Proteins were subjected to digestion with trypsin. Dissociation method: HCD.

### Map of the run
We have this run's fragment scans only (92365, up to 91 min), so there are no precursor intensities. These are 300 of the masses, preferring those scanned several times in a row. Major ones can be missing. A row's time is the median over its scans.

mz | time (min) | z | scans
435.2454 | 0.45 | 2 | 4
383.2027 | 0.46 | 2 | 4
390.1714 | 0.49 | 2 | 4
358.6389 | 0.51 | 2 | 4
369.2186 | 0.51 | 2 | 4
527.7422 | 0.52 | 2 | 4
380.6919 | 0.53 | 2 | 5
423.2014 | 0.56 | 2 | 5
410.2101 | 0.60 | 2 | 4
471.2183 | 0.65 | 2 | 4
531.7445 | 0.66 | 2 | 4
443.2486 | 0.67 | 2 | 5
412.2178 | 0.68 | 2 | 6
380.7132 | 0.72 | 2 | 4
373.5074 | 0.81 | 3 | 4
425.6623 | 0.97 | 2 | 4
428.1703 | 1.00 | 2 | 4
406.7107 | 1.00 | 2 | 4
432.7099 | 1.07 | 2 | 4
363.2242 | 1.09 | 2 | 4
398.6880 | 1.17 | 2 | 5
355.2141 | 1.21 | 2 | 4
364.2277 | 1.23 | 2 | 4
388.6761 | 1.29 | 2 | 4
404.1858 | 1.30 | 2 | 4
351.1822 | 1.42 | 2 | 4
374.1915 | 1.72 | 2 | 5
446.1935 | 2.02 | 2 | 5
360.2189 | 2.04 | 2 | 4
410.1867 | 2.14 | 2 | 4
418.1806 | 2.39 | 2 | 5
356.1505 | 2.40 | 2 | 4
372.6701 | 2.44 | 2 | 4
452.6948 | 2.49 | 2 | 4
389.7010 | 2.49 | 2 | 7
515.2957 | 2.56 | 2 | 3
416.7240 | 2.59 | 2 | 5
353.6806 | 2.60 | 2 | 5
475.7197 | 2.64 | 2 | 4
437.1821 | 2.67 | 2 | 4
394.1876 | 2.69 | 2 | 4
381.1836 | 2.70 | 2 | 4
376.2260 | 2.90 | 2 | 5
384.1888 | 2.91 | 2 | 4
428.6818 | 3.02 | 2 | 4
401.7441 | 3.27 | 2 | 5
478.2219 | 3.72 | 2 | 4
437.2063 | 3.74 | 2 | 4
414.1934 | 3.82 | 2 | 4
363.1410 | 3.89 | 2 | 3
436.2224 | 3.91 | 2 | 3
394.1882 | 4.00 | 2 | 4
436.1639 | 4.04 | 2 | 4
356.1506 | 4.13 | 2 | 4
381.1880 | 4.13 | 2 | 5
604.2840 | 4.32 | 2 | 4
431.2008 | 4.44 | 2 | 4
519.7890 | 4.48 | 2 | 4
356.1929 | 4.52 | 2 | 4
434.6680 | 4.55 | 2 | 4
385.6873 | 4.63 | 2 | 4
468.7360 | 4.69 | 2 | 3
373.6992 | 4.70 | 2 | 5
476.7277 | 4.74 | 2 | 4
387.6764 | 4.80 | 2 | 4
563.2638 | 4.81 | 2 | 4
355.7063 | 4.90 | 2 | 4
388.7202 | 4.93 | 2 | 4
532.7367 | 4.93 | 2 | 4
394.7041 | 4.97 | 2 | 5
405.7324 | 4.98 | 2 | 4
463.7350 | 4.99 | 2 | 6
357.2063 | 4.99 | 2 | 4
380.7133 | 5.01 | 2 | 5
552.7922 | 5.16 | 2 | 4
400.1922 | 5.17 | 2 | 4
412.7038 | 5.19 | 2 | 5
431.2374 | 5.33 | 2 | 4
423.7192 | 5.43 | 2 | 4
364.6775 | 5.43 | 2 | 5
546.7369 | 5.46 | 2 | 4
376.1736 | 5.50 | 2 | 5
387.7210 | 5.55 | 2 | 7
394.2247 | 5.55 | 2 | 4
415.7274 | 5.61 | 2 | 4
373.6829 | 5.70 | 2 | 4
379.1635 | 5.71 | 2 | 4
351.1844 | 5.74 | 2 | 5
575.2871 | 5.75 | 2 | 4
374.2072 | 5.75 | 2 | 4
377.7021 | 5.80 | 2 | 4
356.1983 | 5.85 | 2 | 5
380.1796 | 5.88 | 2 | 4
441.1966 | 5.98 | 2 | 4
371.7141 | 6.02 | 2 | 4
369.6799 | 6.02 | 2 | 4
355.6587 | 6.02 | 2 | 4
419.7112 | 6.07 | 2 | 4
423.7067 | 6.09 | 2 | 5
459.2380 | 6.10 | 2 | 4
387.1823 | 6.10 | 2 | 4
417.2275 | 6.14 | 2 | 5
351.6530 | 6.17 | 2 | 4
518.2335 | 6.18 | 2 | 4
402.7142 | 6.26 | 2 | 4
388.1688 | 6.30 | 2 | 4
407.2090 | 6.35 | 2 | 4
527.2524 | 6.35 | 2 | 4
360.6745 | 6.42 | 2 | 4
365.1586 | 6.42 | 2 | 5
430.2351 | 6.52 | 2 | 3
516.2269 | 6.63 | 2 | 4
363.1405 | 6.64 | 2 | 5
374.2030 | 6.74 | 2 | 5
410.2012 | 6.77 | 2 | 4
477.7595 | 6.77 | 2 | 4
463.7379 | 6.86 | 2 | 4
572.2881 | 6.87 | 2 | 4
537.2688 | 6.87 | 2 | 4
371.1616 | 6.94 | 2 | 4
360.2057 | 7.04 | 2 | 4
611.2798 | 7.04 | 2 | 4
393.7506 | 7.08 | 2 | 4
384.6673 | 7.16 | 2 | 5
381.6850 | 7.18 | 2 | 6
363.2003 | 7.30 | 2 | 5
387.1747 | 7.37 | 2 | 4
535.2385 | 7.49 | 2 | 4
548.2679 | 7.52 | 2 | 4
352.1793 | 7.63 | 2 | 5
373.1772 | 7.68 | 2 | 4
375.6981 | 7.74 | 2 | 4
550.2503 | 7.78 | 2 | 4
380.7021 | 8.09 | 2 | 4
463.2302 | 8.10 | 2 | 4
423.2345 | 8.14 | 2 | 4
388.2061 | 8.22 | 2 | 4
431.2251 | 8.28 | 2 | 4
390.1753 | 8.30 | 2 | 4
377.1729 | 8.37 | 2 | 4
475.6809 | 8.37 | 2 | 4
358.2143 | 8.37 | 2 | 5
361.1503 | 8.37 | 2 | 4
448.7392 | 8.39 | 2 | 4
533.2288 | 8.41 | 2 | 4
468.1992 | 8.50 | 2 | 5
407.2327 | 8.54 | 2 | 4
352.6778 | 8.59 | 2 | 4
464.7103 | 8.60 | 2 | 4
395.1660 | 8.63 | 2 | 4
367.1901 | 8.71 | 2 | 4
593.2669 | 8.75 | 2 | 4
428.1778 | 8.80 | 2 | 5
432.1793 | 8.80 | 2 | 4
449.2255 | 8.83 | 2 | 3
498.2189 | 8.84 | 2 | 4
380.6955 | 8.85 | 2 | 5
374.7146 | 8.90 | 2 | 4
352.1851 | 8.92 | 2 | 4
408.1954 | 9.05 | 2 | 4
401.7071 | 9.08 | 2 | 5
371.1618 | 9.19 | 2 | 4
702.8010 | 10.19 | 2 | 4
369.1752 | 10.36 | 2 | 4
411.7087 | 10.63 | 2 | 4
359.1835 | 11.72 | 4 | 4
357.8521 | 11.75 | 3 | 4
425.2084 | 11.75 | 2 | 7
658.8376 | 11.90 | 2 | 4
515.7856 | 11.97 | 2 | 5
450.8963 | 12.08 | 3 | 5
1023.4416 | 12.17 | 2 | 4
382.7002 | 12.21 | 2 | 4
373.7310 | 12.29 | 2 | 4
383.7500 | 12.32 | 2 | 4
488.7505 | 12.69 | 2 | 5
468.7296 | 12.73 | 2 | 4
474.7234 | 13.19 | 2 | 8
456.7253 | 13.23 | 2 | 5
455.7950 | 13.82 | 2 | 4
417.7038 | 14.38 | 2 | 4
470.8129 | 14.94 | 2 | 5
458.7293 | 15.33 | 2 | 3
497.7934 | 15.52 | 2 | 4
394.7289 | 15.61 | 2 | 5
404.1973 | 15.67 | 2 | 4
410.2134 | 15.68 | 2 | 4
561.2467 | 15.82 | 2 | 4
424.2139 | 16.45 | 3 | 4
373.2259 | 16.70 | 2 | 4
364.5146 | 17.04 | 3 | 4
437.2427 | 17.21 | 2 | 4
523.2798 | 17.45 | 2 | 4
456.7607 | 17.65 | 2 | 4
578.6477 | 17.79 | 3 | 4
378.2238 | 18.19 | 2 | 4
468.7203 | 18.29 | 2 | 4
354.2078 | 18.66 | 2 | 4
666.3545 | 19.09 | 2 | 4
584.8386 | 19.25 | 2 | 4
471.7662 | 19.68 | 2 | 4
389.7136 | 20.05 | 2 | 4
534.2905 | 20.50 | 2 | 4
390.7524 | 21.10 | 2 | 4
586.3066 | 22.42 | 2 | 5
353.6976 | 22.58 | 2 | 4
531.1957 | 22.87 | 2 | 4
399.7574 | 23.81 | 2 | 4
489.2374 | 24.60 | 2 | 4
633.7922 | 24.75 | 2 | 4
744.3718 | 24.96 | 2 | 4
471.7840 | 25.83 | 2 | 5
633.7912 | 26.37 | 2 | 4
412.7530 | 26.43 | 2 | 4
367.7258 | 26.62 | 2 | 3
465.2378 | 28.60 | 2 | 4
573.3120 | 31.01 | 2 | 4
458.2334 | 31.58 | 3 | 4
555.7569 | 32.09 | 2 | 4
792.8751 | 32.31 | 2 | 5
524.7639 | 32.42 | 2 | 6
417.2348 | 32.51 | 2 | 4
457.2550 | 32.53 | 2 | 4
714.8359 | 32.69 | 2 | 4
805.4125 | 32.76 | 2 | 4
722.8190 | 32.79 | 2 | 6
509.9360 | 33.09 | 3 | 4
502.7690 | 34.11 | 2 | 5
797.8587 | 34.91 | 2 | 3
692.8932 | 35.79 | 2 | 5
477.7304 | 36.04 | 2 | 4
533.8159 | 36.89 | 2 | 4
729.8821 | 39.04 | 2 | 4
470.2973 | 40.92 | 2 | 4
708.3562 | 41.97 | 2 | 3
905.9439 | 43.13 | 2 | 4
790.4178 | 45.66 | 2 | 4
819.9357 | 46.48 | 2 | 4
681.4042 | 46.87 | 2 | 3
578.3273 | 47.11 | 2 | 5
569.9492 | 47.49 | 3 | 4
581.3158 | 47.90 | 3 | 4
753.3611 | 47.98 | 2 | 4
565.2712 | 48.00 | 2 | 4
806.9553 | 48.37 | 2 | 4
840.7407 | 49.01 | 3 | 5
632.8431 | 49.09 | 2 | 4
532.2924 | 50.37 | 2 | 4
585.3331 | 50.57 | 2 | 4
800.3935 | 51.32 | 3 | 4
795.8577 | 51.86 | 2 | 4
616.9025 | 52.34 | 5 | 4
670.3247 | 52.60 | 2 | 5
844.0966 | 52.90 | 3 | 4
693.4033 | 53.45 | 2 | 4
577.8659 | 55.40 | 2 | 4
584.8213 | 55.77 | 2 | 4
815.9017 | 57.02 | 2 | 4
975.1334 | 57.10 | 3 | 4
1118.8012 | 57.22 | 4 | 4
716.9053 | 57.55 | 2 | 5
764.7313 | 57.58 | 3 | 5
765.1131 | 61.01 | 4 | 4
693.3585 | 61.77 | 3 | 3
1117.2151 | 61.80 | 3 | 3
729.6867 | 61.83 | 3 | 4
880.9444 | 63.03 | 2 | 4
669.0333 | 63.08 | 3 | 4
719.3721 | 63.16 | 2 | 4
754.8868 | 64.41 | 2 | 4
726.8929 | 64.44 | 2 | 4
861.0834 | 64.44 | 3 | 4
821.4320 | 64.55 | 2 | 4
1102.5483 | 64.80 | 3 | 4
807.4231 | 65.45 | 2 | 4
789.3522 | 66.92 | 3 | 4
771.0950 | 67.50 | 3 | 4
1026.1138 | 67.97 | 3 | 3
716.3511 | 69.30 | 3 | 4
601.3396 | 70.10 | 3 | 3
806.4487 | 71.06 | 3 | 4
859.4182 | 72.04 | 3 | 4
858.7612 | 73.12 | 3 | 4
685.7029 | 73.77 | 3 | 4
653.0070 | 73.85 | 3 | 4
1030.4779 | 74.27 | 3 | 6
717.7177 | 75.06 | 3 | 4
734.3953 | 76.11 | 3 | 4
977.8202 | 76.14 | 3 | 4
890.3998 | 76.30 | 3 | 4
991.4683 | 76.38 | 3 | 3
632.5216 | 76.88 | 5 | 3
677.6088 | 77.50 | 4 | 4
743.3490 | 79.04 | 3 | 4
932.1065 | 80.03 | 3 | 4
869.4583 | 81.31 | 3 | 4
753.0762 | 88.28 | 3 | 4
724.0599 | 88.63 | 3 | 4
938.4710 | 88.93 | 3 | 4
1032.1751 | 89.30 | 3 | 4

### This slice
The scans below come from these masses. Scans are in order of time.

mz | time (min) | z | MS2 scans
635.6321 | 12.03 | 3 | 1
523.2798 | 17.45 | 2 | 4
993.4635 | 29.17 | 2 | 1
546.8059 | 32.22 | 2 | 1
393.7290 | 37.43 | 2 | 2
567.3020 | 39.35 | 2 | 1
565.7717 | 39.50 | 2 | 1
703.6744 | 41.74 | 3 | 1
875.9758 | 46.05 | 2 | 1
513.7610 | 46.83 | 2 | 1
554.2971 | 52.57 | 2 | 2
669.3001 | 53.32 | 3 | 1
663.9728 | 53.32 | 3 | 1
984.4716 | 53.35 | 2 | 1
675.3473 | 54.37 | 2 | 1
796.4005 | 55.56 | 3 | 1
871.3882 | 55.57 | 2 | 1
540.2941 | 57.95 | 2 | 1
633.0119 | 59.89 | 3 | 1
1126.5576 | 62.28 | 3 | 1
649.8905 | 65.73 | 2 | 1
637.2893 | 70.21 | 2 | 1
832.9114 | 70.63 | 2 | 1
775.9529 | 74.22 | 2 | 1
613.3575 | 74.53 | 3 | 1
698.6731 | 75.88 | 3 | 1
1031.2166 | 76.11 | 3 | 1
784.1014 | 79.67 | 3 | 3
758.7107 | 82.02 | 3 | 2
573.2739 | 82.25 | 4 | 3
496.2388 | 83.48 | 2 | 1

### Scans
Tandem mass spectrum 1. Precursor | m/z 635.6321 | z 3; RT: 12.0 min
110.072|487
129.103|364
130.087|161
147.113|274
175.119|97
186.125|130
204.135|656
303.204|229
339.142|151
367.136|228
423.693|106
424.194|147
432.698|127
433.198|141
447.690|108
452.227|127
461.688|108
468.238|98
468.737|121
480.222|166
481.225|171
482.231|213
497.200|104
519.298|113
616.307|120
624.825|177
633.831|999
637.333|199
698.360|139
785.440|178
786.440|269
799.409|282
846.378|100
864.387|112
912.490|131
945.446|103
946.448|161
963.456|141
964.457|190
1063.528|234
Marked peaks: 175.119 y1+ +R, 698.360 y6+, 799.409 y7+ +T, 912.490 y8+ +L, 461.688 b9++, 110.072 imm H
Putative peptide: GEN[+0.9840]GHTSTHALTGETVHR [80%]

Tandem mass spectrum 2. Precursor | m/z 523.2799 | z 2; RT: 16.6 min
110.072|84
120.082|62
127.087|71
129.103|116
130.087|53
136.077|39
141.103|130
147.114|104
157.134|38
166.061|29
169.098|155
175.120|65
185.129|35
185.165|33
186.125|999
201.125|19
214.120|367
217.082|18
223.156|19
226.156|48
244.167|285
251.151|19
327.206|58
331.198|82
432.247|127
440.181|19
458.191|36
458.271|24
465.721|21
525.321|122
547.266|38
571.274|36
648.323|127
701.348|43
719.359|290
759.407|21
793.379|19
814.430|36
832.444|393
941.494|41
Marked peaks: 147.114 y1+ +K, 244.167 y2+ +P, 331.198 y3+ +S, 432.247 y4+ +T, 648.323 y6+ +TD, 719.359 y7+ +A, 832.444 y8+ +I, 214.120 b2+ +NV, 327.206 b3+ +I, 129.103 y1-H2O+, 130.087 y1-NH3+, 226.156 y2-H2O+, 701.348 y7-H2O+, 814.430 y8-H2O+, 186.125 a2+, 157.134 IA-CO internal, 185.129 IA internal, 217.082 TD internal
Putative peptide: NVIATDTSPK [99%]

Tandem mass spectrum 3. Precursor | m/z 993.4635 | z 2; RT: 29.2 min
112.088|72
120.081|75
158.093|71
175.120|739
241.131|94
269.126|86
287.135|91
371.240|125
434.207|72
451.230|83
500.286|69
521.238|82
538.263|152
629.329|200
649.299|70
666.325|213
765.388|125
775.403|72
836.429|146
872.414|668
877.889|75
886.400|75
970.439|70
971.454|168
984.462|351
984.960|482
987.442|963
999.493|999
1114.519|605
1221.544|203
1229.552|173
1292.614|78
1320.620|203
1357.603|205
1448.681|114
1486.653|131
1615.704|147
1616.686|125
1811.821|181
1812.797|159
Marked peaks: 175.120 y1+ +R, 451.230 y3+ +FE, 538.263 y4+ +S, 666.325 y5+ +Q, 765.388 y6+ +V, 836.429 y7+ +A, 999.493 y8+ +Y, 1114.519 y9+ +D, 1229.552 y10+ +D, 1357.603 y11+ +Q, 1486.653 y12+ +E, 1615.704 y13+ +E, 886.400 y14++ +R, 371.240 b3+ +ITR, 500.286 b4+ +E, 629.329 b5+ +E, 872.414 b7+ +QD, 987.442 b8+ +D, 1221.544 b10+ +YA, 1320.620 b11+ +V, 1448.681 b12+ +Q, 1811.821 b15+ +SFE, 158.093 y1-NH3+, 287.135 y2-NH3+, 434.207 y3-NH3+, 521.238 y4-NH3+, 649.299 y5-NH3+, 877.889 y14-NH3++, 1292.614 a11+, 984.462 prec-H2O++, 984.960 prec-NH3++, 112.088 imm R-NH3, 120.081 imm F
Putative peptide: ITREEQDDYAVQSFER [99%]

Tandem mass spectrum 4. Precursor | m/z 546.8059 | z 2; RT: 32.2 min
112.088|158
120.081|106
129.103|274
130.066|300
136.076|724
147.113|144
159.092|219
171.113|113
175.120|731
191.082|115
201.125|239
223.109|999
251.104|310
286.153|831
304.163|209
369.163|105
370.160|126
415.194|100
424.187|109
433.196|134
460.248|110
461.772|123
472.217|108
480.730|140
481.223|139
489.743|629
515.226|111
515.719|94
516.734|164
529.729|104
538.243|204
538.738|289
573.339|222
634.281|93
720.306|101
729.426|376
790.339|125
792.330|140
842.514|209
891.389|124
Marked peaks: 147.113 y1+ +K, 460.248 y4+ +NQA, 573.339 y5+ +I, 729.426 y7+ +GV, 842.514 y8+ +L, 251.104 b2+ +SY, 129.103 y1-H2O+, 201.125 y2-NH3+, 223.109 a2+, 136.076 imm Y
Putative peptide: SYLGVINQAK [99%]

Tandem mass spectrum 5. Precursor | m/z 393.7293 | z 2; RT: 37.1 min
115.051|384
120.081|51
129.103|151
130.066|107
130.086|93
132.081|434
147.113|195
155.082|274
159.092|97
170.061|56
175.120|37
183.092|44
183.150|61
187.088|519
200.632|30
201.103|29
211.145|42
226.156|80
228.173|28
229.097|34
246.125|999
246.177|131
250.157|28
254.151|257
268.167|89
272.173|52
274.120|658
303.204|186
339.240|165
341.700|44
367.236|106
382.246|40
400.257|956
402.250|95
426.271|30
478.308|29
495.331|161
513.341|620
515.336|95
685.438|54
Marked peaks: 147.113 y1+ +K, 303.204 y3+ +GV, 400.257 y4+ +P, 200.632 y4++, 513.341 y5+ +I, 274.120 b2+ +SW, 129.103 y1-H2O+, 130.086 y1-NH3+, 228.173 y2-H2O+, 382.246 y4-H2O+, 341.700 y6-NH3++, 246.125 a2+, 155.082 PG internal, 183.150 IP-CO internal, 211.145 IP internal, 254.151 PGV internal, 268.167 IPG internal, 367.236 IPGV internal, 159.092 imm W
Putative peptide: SWIPGVK [50%]; else SWLPGVK [50%]
Mass alone cannot separate the I and L versions.

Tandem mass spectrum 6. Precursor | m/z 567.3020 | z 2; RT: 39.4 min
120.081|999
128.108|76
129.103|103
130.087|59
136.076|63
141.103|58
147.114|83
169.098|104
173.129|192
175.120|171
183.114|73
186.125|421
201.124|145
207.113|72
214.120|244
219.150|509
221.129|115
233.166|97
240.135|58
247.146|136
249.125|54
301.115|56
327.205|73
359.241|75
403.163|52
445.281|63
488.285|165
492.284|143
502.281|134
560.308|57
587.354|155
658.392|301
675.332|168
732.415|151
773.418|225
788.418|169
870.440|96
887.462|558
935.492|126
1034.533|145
Marked peaks: 175.120 y1+ +R, 359.241 y3+ +AL, 488.285 y4+ +E, 587.354 y5+ +V, 658.392 y6+ +A, 773.418 y7+ +D, 887.462 y8+ +N, 1034.533 y9+ +F, 247.146 b2+ +VF, 870.440 y8-NH3+, 219.150 a2+, 301.115 NDA internal, 120.081 imm F
Putative peptide: VFNDAVEALR [99%]

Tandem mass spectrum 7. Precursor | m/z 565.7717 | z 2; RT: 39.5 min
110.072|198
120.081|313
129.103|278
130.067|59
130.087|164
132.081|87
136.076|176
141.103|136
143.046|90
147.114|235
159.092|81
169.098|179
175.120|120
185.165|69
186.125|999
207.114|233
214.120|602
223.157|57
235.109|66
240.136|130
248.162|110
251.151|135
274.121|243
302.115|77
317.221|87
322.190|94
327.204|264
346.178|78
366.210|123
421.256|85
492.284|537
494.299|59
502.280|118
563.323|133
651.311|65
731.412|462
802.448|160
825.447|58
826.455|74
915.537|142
Marked peaks: 147.114 y1+ +K, 494.299 y4+ +ISF, 235.109 b2+ +SF, 129.103 y1-H2O+, 130.087 y1-NH3+, 207.114 a2+, 120.081 imm F
Putative peptide: SFESADISFK [90%]

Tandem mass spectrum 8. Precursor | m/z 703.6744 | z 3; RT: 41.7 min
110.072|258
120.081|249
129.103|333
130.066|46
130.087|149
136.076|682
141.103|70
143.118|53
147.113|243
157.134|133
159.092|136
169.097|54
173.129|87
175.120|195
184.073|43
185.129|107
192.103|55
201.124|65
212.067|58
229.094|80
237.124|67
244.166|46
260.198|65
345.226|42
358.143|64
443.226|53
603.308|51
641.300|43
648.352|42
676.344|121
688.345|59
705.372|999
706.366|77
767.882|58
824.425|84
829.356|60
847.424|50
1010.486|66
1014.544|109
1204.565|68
Marked peaks: 147.113 y1+ +K, 1014.544 y9+, 129.103 y1-H2O+, 130.087 y1-NH3+, 237.124 a2+, 110.072 imm H, 120.081 imm F, 136.076 imm Y
Putative peptide: YTGGQVYYYPSFQASIHK [60%]

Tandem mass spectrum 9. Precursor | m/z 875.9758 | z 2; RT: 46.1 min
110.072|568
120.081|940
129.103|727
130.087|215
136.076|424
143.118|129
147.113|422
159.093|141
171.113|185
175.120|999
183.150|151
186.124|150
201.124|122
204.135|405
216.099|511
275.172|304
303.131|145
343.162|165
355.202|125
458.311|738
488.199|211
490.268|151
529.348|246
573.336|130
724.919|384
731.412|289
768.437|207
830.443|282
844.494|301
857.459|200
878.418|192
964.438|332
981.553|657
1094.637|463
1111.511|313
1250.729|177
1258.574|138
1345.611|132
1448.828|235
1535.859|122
Marked peaks: 175.120 y1+ +R, 529.348 y4+ +QLL, 731.412 y6+ +SD, 844.494 y7+ +L, 981.553 y8+ +H, 1094.637 y9+ +I, 1250.729 y11+ +GV, 1448.828 y13+ +PT, 724.919 y13++, 1535.859 y14+ +S, 768.437 y14++, 216.099 b2+ +SQ, 303.131 b3+ +S, 201.124 LS internal, 343.162 SPTG internal, 355.202 PTGV internal, 110.072 imm H
Putative peptide: SQSPTGVIHLSDQLLR [99%]

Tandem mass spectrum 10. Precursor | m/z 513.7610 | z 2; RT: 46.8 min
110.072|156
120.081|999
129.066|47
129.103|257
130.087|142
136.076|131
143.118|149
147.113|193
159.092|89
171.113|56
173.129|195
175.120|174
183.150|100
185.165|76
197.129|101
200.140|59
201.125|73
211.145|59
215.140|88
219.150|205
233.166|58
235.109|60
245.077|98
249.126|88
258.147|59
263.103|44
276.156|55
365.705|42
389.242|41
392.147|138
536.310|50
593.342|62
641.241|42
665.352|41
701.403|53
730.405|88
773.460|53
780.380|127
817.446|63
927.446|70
Marked peaks: 147.113 y1+ +K, 276.156 y2+ +E, 389.242 y3+ +L, 536.310 y4+ +F, 665.352 y5+ +E, 780.380 y6+ +D, 927.446 y7+ +F, 129.103 y1-H2O+, 130.087 y1-NH3+, 258.147 y2-H2O+, 219.150 a2+, 235.109 FD-CO internal, 245.077 DE internal, 263.103 FD internal, 392.147 FDE internal, 120.081 imm F
Putative peptide: VFDEFLEK [99%]

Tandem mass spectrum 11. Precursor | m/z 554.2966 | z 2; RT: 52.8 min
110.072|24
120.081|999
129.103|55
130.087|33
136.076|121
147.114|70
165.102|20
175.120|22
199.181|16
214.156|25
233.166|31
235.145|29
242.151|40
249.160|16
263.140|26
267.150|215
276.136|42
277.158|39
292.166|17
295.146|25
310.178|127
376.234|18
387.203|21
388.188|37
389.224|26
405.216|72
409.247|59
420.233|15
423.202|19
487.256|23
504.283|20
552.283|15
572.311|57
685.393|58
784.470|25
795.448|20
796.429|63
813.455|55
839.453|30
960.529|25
Marked peaks: 147.114 y1+ +K, 310.178 y2+ +Y, 409.247 y3+ +V, 572.311 y4+ +Y, 685.393 y5+ +L, 813.455 y6+ +Q, 960.529 y7+ +F, 295.146 b2+ +FF, 423.202 b3+ +Q, 129.103 y1-H2O+, 130.087 y1-NH3+, 292.166 y2-H2O+, 796.429 y6-NH3+, 267.150 a2+, 214.156 QL-CO internal, 235.145 YV-CO internal, 242.151 QL internal, 249.160 LY-CO internal, 263.140 YV internal, 276.136 FQ internal, 277.158 LY internal, 389.224 FQL internal, 405.216 QLY internal, 504.283 QLYV internal, 552.283 FQLY internal, 120.081 imm F, 136.076 imm Y
Putative peptide: FFQLYVYK [95%]

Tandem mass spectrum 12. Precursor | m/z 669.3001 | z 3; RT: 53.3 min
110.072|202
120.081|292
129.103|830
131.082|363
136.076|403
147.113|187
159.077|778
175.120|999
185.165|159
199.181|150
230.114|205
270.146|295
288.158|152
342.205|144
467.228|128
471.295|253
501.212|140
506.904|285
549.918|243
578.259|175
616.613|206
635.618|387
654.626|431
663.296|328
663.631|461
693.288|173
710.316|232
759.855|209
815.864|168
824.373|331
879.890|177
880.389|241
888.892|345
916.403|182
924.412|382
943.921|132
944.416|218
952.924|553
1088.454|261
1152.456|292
Marked peaks: 175.120 y1+ +R, 467.228 y3+ +YE, 710.316 y5+ +NE, 824.373 y13++, 888.892 y14++ +E, 924.412 y15++ +A, 616.613 y15+++, 952.924 y16++ +G, 635.618 y16+++, 159.077 b2+ +TG, 230.114 b3+ +A, 578.259 y4-H2O+, 693.288 y5-NH3+, 815.864 y13-NH3++, 879.890 y14-H2O++, 880.389 y14-NH3++, 943.921 y16-H2O++, 944.416 y16-NH3++, 131.082 a2+, 663.296 prec-H2O+++, 663.631 prec-NH3+++, 136.076 imm Y
Putative peptide: TGAEEVYQLGPLNEYER plus a calcium ion in place of two protons (+37.947 Da), site not determined [40%]

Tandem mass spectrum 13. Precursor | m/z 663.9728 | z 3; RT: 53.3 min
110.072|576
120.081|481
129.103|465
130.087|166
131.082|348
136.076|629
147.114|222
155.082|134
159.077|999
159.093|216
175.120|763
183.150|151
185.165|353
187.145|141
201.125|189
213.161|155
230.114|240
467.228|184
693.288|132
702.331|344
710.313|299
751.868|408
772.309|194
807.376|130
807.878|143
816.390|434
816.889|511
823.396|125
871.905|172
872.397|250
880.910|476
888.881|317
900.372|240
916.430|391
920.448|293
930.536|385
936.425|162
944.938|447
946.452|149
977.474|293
Marked peaks: none
Putative peptide: unidentified

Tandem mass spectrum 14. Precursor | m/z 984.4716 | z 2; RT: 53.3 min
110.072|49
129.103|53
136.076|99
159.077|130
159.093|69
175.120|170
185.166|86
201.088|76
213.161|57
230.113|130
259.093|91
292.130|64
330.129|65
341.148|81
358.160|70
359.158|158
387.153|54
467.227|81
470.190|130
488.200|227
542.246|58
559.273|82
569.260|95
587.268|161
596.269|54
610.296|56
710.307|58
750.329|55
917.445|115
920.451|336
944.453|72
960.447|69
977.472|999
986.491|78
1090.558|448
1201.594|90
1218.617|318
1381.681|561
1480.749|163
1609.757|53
Marked peaks: 175.120 y1+ +R, 467.227 y3+ +YE, 596.269 y4+ +E, 710.307 y5+ +N, 920.451 y7+ +PL, 977.472 y8+ +G, 1090.558 y9+ +L, 1218.617 y10+ +Q, 1381.681 y11+ +Y, 1480.749 y12+ +V, 159.077 b2+ +TG, 230.113 b3+ +A, 359.158 b4+ +E, 488.200 b5+ +E, 587.268 b6+ +V, 750.329 b7+ +Y, 960.447 y8-NH3+, 1201.594 y10-NH3+, 341.148 b4-H2O+, 470.190 b5-H2O+, 569.260 b6-H2O+, 559.273 a6+, 201.088 AE internal, 259.093 EE internal, 292.130 YQ internal, 330.129 AEE internal, 358.160 EEV internal, 387.153 GAEE internal, 136.076 imm Y
Putative peptide: TGAEEVYQLGPLNEYER [99%]

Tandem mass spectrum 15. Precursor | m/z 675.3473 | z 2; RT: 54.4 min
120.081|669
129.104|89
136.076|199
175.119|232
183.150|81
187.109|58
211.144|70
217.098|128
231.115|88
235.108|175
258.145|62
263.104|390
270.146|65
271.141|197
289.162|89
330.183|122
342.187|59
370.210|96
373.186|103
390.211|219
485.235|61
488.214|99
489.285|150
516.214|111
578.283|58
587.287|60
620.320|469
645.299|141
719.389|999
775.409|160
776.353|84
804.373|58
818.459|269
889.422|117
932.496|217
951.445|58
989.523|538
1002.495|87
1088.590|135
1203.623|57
Marked peaks: none
Putative peptide: unidentified

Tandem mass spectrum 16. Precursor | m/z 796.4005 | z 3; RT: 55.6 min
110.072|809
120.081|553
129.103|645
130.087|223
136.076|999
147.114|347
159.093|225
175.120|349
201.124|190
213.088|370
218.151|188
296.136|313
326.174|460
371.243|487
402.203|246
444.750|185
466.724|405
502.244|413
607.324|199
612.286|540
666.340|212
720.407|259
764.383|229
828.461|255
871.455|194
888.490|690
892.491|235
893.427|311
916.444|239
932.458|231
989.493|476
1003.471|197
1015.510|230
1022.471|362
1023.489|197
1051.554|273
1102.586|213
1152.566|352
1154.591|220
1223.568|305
Marked peaks: 147.114 y1+ +K, 218.151 y2+ +A, 888.490 y8+, 444.750 y8++, 1051.554 y9+ +Y, 296.136 b3+ +TGH, 666.340 b6+ +LWA, 402.203 b7++ +H, 466.724 b8++ +E, 1003.471 b9+ +A, 502.244 b9++, 1223.568 b11+ +YG, 612.286 b11++, 129.103 y1-H2O+, 130.087 y1-NH3+, 201.124 y2-NH3+, 871.455 y8-NH3+, 213.088 PD internal, 326.174 PDI internal, 110.072 imm H, 136.076 imm Y, 159.093 imm W
Putative peptide: TGHLWAHEAYGIYPDIMTLAK [99%]

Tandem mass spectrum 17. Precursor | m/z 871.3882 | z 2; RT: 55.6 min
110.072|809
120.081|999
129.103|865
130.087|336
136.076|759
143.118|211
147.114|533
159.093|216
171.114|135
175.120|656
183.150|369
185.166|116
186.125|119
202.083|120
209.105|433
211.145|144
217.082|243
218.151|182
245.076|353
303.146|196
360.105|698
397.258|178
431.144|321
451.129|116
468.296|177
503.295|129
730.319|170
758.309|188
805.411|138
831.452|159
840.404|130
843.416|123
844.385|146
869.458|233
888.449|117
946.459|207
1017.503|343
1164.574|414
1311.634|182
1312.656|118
Marked peaks: 147.114 y1+ +K, 397.258 y3+ +HL, 468.296 y4+ +A, 946.459 y8+, 1017.503 y9+ +A, 1164.574 y10+ +F, 1311.634 y11+ +F, 245.076 b2+ +DE, 360.105 b3+ +D, 431.144 b4+ +A, 129.103 y1-H2O+, 130.087 y1-NH3+, 217.082 a2+, 209.105 AH internal, 110.072 imm H, 120.081 imm F, 136.076 imm Y
Putative peptide: DEDAFFADYAEAHLK [99%]

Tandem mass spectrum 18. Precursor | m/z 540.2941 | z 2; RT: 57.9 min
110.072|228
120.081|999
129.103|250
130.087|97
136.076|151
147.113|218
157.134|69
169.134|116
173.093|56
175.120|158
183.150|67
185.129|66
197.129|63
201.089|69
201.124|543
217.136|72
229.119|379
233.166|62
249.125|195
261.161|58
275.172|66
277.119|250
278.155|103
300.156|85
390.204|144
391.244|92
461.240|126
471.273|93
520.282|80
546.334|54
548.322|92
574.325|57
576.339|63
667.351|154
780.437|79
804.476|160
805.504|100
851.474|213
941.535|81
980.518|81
Marked peaks: 147.113 y1+ +K, 278.155 y2+ +M, 520.282 y4+ +EL, 667.351 y5+ +F, 780.437 y6+ +L, 851.474 y7+ +A, 980.518 y8+ +E, 229.119 b2+ +VE, 300.156 b3+ +A, 129.103 y1-H2O+, 130.087 y1-NH3+, 201.124 a2+, 157.134 AL-CO internal, 173.093 EA-CO internal, 185.129 AL internal, 201.089 EA internal, 233.166 LF-CO internal, 249.125 FE-CO internal, 261.161 LF internal, 277.119 FE internal, 390.204 LFE internal, 461.240 EALF internal, 120.081 imm F
Putative peptide: VEALFELMK [99%]

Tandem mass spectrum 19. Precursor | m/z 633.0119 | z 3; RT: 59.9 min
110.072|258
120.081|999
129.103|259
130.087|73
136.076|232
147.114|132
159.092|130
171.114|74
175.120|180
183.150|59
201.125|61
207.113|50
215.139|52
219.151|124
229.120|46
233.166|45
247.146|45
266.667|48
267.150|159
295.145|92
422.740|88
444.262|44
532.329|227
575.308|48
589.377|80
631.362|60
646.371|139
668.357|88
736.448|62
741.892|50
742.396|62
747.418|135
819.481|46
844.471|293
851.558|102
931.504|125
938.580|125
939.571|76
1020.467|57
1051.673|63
Marked peaks: 175.120 y1+ +R, 532.329 y4+ +PFL, 266.667 y4++, 646.371 y5+ +N, 747.418 y6+ +T, 844.471 y7+ +P, 422.740 y7++, 931.504 y8+ +S, 589.377 b5+, 736.448 b6+ +F, 819.481 b7-H2O+, 201.125 VT internal, 215.139 TL internal, 267.150 FF-CO internal, 295.145 FF internal, 120.081 imm F
Putative peptide: KVTLFFTESPTNPFLR [99%]

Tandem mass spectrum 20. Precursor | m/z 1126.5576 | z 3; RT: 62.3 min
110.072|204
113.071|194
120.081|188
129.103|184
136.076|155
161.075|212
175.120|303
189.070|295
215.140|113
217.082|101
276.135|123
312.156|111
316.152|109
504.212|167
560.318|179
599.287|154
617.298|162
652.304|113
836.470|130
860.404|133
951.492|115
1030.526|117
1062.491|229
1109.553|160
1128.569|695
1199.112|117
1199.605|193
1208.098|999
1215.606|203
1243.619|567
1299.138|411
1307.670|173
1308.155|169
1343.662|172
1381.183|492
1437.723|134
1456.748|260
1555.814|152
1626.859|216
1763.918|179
Marked peaks: 175.120 y1+ +R, 560.318 y5+, 836.470 y7+ +YI, 1128.569 y9+ +YE, 1215.606 y10+ +S, 1343.662 y11+ +Q, 1456.748 y12+ +L, 1555.814 y13+ +V, 1626.859 y14+ +A, 1763.918 y15+ +H, 1208.098 y22++, 1243.619 y23++ +A, 1307.670 y24++ +Q, 1381.183 y25++ +F, 1437.723 y26++ +L, 189.070 b2+ +GM, 504.212 b5+ +VDT, 617.298 b6+ +L, 1199.112 y22-H2O++, 1199.605 y22-NH3++, 1299.138 y24-NH3++, 599.287 b6-H2O+, 161.075 a2+, 215.140 TL internal, 217.082 DT internal, 276.135 FQ internal, 316.152 VDT internal, 110.072 imm H, 120.081 imm F, 136.076 imm Y
Putative peptide: GMVDTLFQAPTGTGTHHAVLQSYEYISQGLR [99%]

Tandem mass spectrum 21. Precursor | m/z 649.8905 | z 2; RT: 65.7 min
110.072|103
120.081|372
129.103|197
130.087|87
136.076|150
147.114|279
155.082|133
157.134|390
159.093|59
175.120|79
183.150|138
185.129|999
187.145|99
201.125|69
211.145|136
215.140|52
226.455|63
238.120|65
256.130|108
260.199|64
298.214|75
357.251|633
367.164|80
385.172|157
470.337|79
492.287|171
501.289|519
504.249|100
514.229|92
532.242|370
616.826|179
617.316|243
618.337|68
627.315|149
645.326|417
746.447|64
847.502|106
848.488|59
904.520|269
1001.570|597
Marked peaks: 147.114 y1+ +K, 260.199 y2+ +L, 357.251 y3+ +P, 470.337 y4+ +I, 746.447 y6+ +EF, 847.502 y7+ +T, 904.520 y8+ +G, 1001.570 y9+ +P, 501.289 y9++, 185.129 b2+ +LA, 298.214 b3+ +L, 129.103 y1-H2O+, 130.087 y1-NH3+, 492.287 y9-H2O++, 157.134 a2+, 155.082 PG internal, 183.150 LP-CO internal, 211.145 LP internal, 238.120 PGT-H2O internal, 256.130 PGT internal, 385.172 PGTE internal, 532.242 PGTEF internal, 645.326 PGTEFI internal, 120.081 imm F
Putative peptide: LALPGTEFIPLK [99%]

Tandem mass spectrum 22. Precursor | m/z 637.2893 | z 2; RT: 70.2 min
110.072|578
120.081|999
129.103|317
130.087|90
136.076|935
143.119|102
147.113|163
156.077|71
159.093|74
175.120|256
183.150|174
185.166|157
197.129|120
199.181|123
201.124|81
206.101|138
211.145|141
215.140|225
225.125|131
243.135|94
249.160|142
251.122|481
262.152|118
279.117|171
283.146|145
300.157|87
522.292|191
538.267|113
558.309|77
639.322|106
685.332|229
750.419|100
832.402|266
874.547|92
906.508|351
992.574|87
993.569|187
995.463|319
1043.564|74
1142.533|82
Marked peaks: 175.120 y1+ +R, 262.152 y2+ +S, 538.267 y4+ +FE, 685.332 y5+ +F, 832.402 y6+ +F, 995.463 y7+ +Y, 1142.533 y8+ +F, 279.117 b2+ +MF, 251.122 a2+, 120.081 imm F, 136.076 imm Y
Putative peptide: MFYFFFESR [99%]

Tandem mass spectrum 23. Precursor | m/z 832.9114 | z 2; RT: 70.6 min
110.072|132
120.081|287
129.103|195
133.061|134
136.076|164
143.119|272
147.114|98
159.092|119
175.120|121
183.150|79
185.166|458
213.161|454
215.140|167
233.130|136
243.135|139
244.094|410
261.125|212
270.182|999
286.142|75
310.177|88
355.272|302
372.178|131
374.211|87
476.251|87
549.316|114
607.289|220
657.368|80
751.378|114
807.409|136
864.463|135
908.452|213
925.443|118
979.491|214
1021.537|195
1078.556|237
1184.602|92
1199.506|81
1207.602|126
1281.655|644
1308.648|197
Marked peaks: 175.120 y1+ +R, 549.316 y5+, 751.378 y7+ +SD, 864.463 y8+ +L, 979.491 y9+ +D, 1078.556 y10+ +V, 1207.602 y11+ +E, 1308.648 y12+ +T, 244.094 b2+ +DQ, 120.081 imm F
Putative peptide: DQLTEVDLSDFVAGR [99%]

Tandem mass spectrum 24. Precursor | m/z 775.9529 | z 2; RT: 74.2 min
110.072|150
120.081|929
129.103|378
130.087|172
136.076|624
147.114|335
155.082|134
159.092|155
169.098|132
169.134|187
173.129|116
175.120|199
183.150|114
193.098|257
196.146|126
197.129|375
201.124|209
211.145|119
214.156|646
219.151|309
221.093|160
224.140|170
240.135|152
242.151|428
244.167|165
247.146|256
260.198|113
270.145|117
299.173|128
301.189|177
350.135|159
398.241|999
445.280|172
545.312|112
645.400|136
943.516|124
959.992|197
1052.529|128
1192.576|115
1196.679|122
Marked peaks: 147.114 y1+ +K, 301.189 y3+ +PG, 398.241 y4+ +P, 545.312 y5+ +F, 1196.679 y12+, 242.151 b2+ +QI, 129.103 y1-H2O+, 130.087 y1-NH3+, 224.140 b2-H2O+, 214.156 a2+, 155.082 GP internal, 169.134 PV-CO internal, 197.129 PV internal, 120.081 imm F
Putative peptide: QIIGPVLDVAFPPGK [99%]

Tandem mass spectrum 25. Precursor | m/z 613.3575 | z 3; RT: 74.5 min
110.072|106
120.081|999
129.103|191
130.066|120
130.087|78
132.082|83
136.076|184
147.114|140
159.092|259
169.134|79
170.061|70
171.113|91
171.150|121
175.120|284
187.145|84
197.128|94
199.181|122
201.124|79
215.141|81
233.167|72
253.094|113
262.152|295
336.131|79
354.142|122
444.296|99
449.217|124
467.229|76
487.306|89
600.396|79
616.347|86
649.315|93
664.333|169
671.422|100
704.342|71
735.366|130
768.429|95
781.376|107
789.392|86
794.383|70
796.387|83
Marked peaks: 175.120 y1+ +R, 487.306 y4+ +LQA, 671.422 y6+ +AL, 171.150 a2+
Putative peptide: VVGITLPVMEQALLQAR [60%]

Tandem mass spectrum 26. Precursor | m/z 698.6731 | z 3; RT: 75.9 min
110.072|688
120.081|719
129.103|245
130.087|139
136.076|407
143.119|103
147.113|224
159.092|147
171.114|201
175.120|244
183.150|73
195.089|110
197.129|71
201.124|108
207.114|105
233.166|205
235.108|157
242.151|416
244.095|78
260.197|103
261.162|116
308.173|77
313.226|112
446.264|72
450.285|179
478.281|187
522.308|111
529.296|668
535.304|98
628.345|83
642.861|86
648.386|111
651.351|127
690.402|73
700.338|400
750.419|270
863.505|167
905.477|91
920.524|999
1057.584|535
Marked peaks: 147.113 y1+ +K, 260.197 y2+ +L, 446.264 y4+ +AD, 235.108 b2+ +YA, 129.103 y1-H2O+, 130.087 y1-NH3+, 207.114 a2+, 120.081 imm F, 136.076 imm Y
Putative peptide: YAVFGYVTENEDFLADLK [60%]

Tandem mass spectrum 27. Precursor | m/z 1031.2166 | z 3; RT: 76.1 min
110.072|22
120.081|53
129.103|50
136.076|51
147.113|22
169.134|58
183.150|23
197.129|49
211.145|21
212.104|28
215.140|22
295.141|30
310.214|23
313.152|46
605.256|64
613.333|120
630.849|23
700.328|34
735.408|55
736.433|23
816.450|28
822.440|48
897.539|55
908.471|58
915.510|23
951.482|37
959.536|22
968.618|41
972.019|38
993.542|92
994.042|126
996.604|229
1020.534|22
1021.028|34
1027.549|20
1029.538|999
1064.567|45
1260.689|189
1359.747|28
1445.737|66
Marked peaks: none
Putative peptide: no peptide assigned

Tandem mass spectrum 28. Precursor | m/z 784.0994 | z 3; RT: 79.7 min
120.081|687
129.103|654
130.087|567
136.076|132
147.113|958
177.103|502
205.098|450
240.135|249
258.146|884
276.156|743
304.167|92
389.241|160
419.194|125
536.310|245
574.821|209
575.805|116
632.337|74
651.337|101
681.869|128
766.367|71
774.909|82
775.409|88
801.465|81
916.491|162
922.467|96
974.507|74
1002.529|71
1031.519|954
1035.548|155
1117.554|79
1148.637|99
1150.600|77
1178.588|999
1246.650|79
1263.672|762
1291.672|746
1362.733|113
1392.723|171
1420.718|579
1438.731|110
Marked peaks: none
Putative peptide: not identified

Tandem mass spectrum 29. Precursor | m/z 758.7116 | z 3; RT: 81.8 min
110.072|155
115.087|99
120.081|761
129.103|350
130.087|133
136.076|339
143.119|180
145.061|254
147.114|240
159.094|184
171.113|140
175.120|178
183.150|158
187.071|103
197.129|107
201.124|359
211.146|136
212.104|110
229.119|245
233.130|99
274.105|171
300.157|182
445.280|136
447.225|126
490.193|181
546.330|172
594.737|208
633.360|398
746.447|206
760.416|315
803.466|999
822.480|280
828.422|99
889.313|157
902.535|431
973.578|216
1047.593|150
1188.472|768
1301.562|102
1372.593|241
Marked peaks: 147.114 y1+ +K, 445.280 y4+ +GQI, 546.330 y5+ +T, 633.360 y6+ +S, 746.447 y7+ +L, 803.466 y8+ +G, 902.535 y9+ +V, 973.578 y10+ +A, 145.061 b2+ +SG, 274.105 b3+ +E, 1188.472 b11+, 1301.562 b12+ +L, 1372.593 b13+ +A, 129.103 y1-H2O+, 130.087 y1-NH3+, 143.119 AV-CO internal, 171.113 AV internal, 187.071 GE internal, 201.124 LS internal, 120.081 imm F
Putative peptide: SGETEDTFIADLAVGLSTGQIK with a sodium ion in place of a proton (+21.982 Da) (unlocalised) [90%]

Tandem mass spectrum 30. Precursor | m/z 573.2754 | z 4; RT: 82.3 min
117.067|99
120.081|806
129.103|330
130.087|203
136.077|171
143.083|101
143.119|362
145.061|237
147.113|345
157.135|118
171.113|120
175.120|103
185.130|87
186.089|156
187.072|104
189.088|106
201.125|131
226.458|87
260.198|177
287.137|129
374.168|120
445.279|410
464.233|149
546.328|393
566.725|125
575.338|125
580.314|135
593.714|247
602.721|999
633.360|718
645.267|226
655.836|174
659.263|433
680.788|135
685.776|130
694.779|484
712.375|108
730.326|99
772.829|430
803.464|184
Marked peaks: 147.113 y1+ +K, 260.198 y2+ +I, 445.279 y4+ +GQ, 546.328 y5+ +T, 633.360 y6+ +S, 803.464 y8+ +GL, 655.836 y13++, 712.375 y14++ +I, 145.061 b2+ +SG, 129.103 y1-H2O+, 130.087 y1-NH3+, 117.067 a2+, 287.137 TGQ internal, 374.168 STGQ internal, 120.081 imm F
Putative peptide: SGETEDTFIADLAVGLSTGQIK and a calcium ion in place of two protons (+37.947 Da), position not fixed by the fragments [40%]

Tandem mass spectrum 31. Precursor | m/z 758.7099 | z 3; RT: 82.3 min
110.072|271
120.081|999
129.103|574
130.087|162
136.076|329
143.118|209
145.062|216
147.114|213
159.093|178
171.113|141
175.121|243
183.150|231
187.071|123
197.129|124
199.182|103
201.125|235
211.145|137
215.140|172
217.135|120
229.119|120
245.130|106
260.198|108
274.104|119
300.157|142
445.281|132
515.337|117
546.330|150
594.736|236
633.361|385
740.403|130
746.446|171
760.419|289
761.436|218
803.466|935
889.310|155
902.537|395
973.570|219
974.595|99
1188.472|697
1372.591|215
The same precursor as scan 29. Recurring here: scan 29's y1+, y4+, y5+, y6+, y7+, y8+, y9+ and y10+.
Marked peaks: 147.114 y1+ +K, 260.198 y2+ +I, 445.281 y4+ +GQ, 546.330 y5+ +T, 633.361 y6+ +S, 746.446 y7+ +L, 803.466 y8+ +G, 902.537 y9+ +V, 973.570 y10+ +A, 145.062 b2+ +SG, 274.104 b3+ +E, 1188.472 b11+, 1372.591 b13+ +LA, 129.103 y1-H2O+, 130.087 y1-NH3+, 143.118 AV-CO internal, 171.113 AV internal, 187.071 GE internal, 201.125 LS internal, 120.081 imm F
Putative peptide: SGETEDTFIADLAVGLSTGQIK, carrying a sodium ion in place of a proton (+21.982 Da) at an undetermined site [90%]

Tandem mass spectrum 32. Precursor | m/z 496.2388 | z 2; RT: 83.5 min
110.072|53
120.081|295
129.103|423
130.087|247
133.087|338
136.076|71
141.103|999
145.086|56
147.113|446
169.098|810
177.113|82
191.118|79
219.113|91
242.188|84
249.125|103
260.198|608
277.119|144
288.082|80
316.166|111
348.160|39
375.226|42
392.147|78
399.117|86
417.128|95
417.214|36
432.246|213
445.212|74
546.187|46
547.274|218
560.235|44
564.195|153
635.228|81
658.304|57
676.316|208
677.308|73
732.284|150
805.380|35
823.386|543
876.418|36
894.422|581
Marked peaks: 147.113 y1+ +K, 260.198 y2+ +L, 375.226 y3+ +D, 432.246 y4+ +G, 547.274 y5+ +D, 676.316 y6+ +E, 823.386 y7+ +F, 894.422 y8+ +A, 169.098 b2+ +PA, 316.166 b3+ +F, 445.212 b4+ +E, 560.235 b5+ +D, 732.284 b7+ +GD, 129.103 y1-H2O+, 130.087 y1-NH3+, 242.188 y2-H2O+, 658.304 y6-H2O+, 805.380 y7-H2O+, 876.418 y8-H2O+, 141.103 a2+, 417.214 a4+, 191.118 AF-CO internal, 219.113 AF internal, 249.125 FE-CO internal, 277.119 FE internal, 288.082 DGD internal, 392.147 FED internal, 417.128 EDGD internal, 120.081 imm F
Putative peptide: PAFEDGDLK [99%]

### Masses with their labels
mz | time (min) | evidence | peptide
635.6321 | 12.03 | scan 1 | GEN[+0.9840]GHTSTHALTGETVHR (uncertain)
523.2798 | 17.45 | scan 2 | NVIATDTSPK
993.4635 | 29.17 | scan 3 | ITREEQDDYAVQSFER
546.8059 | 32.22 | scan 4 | SYLGVINQAK
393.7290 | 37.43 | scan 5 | SWIPGVK (I or L uncertain)
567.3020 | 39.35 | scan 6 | VFNDAVEALR
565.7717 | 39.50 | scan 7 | SFESADISFK
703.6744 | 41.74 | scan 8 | YTGGQVYYYPSFQASIHK (uncertain)
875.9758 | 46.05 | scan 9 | SQSPTGVIHLSDQLLR
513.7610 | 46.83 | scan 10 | VFDEFLEK
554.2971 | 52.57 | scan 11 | FFQLYVYK
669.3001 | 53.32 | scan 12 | TGAEEVYQLGPLNEYER with a calcium ion in place of two protons (+37.947 Da); the site is not settled (only a guess)
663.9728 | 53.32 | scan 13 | unlabelled
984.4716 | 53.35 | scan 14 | TGAEEVYQLGPLNEYER
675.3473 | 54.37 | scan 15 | unlabelled
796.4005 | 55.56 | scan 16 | TGHLWAHEAYGIYPDIMTLAK
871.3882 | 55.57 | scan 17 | DEDAFFADYAEAHLK
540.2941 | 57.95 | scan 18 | VEALFELMK
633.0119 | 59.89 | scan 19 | KVTLFFTESPTNPFLR
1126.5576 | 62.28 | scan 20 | GMVDTLFQAPTGTGTHHAVLQSYEYISQGLR
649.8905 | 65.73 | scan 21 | LALPGTEFIPLK
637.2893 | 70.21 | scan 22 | MFYFFFESR
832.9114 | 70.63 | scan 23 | DQLTEVDLSDFVAGR
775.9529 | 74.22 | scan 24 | QIIGPVLDVAFPPGK
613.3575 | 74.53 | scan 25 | VVGITLPVMEQALLQAR (uncertain)
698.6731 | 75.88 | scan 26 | YAVFGYVTENEDFLADLK (uncertain)
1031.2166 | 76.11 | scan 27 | unlabelled
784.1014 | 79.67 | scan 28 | unlabelled
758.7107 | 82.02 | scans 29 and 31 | SGETEDTFIADLAVGLSTGQIK, carrying a sodium ion in place of a proton (+21.982 Da) at an undetermined site
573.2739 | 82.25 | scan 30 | SGETEDTFIADLAVGLSTGQIK with a calcium ion in place of two protons (+37.947 Da) (unlocalised) (only a guess)
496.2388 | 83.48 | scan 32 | PAFEDGDLK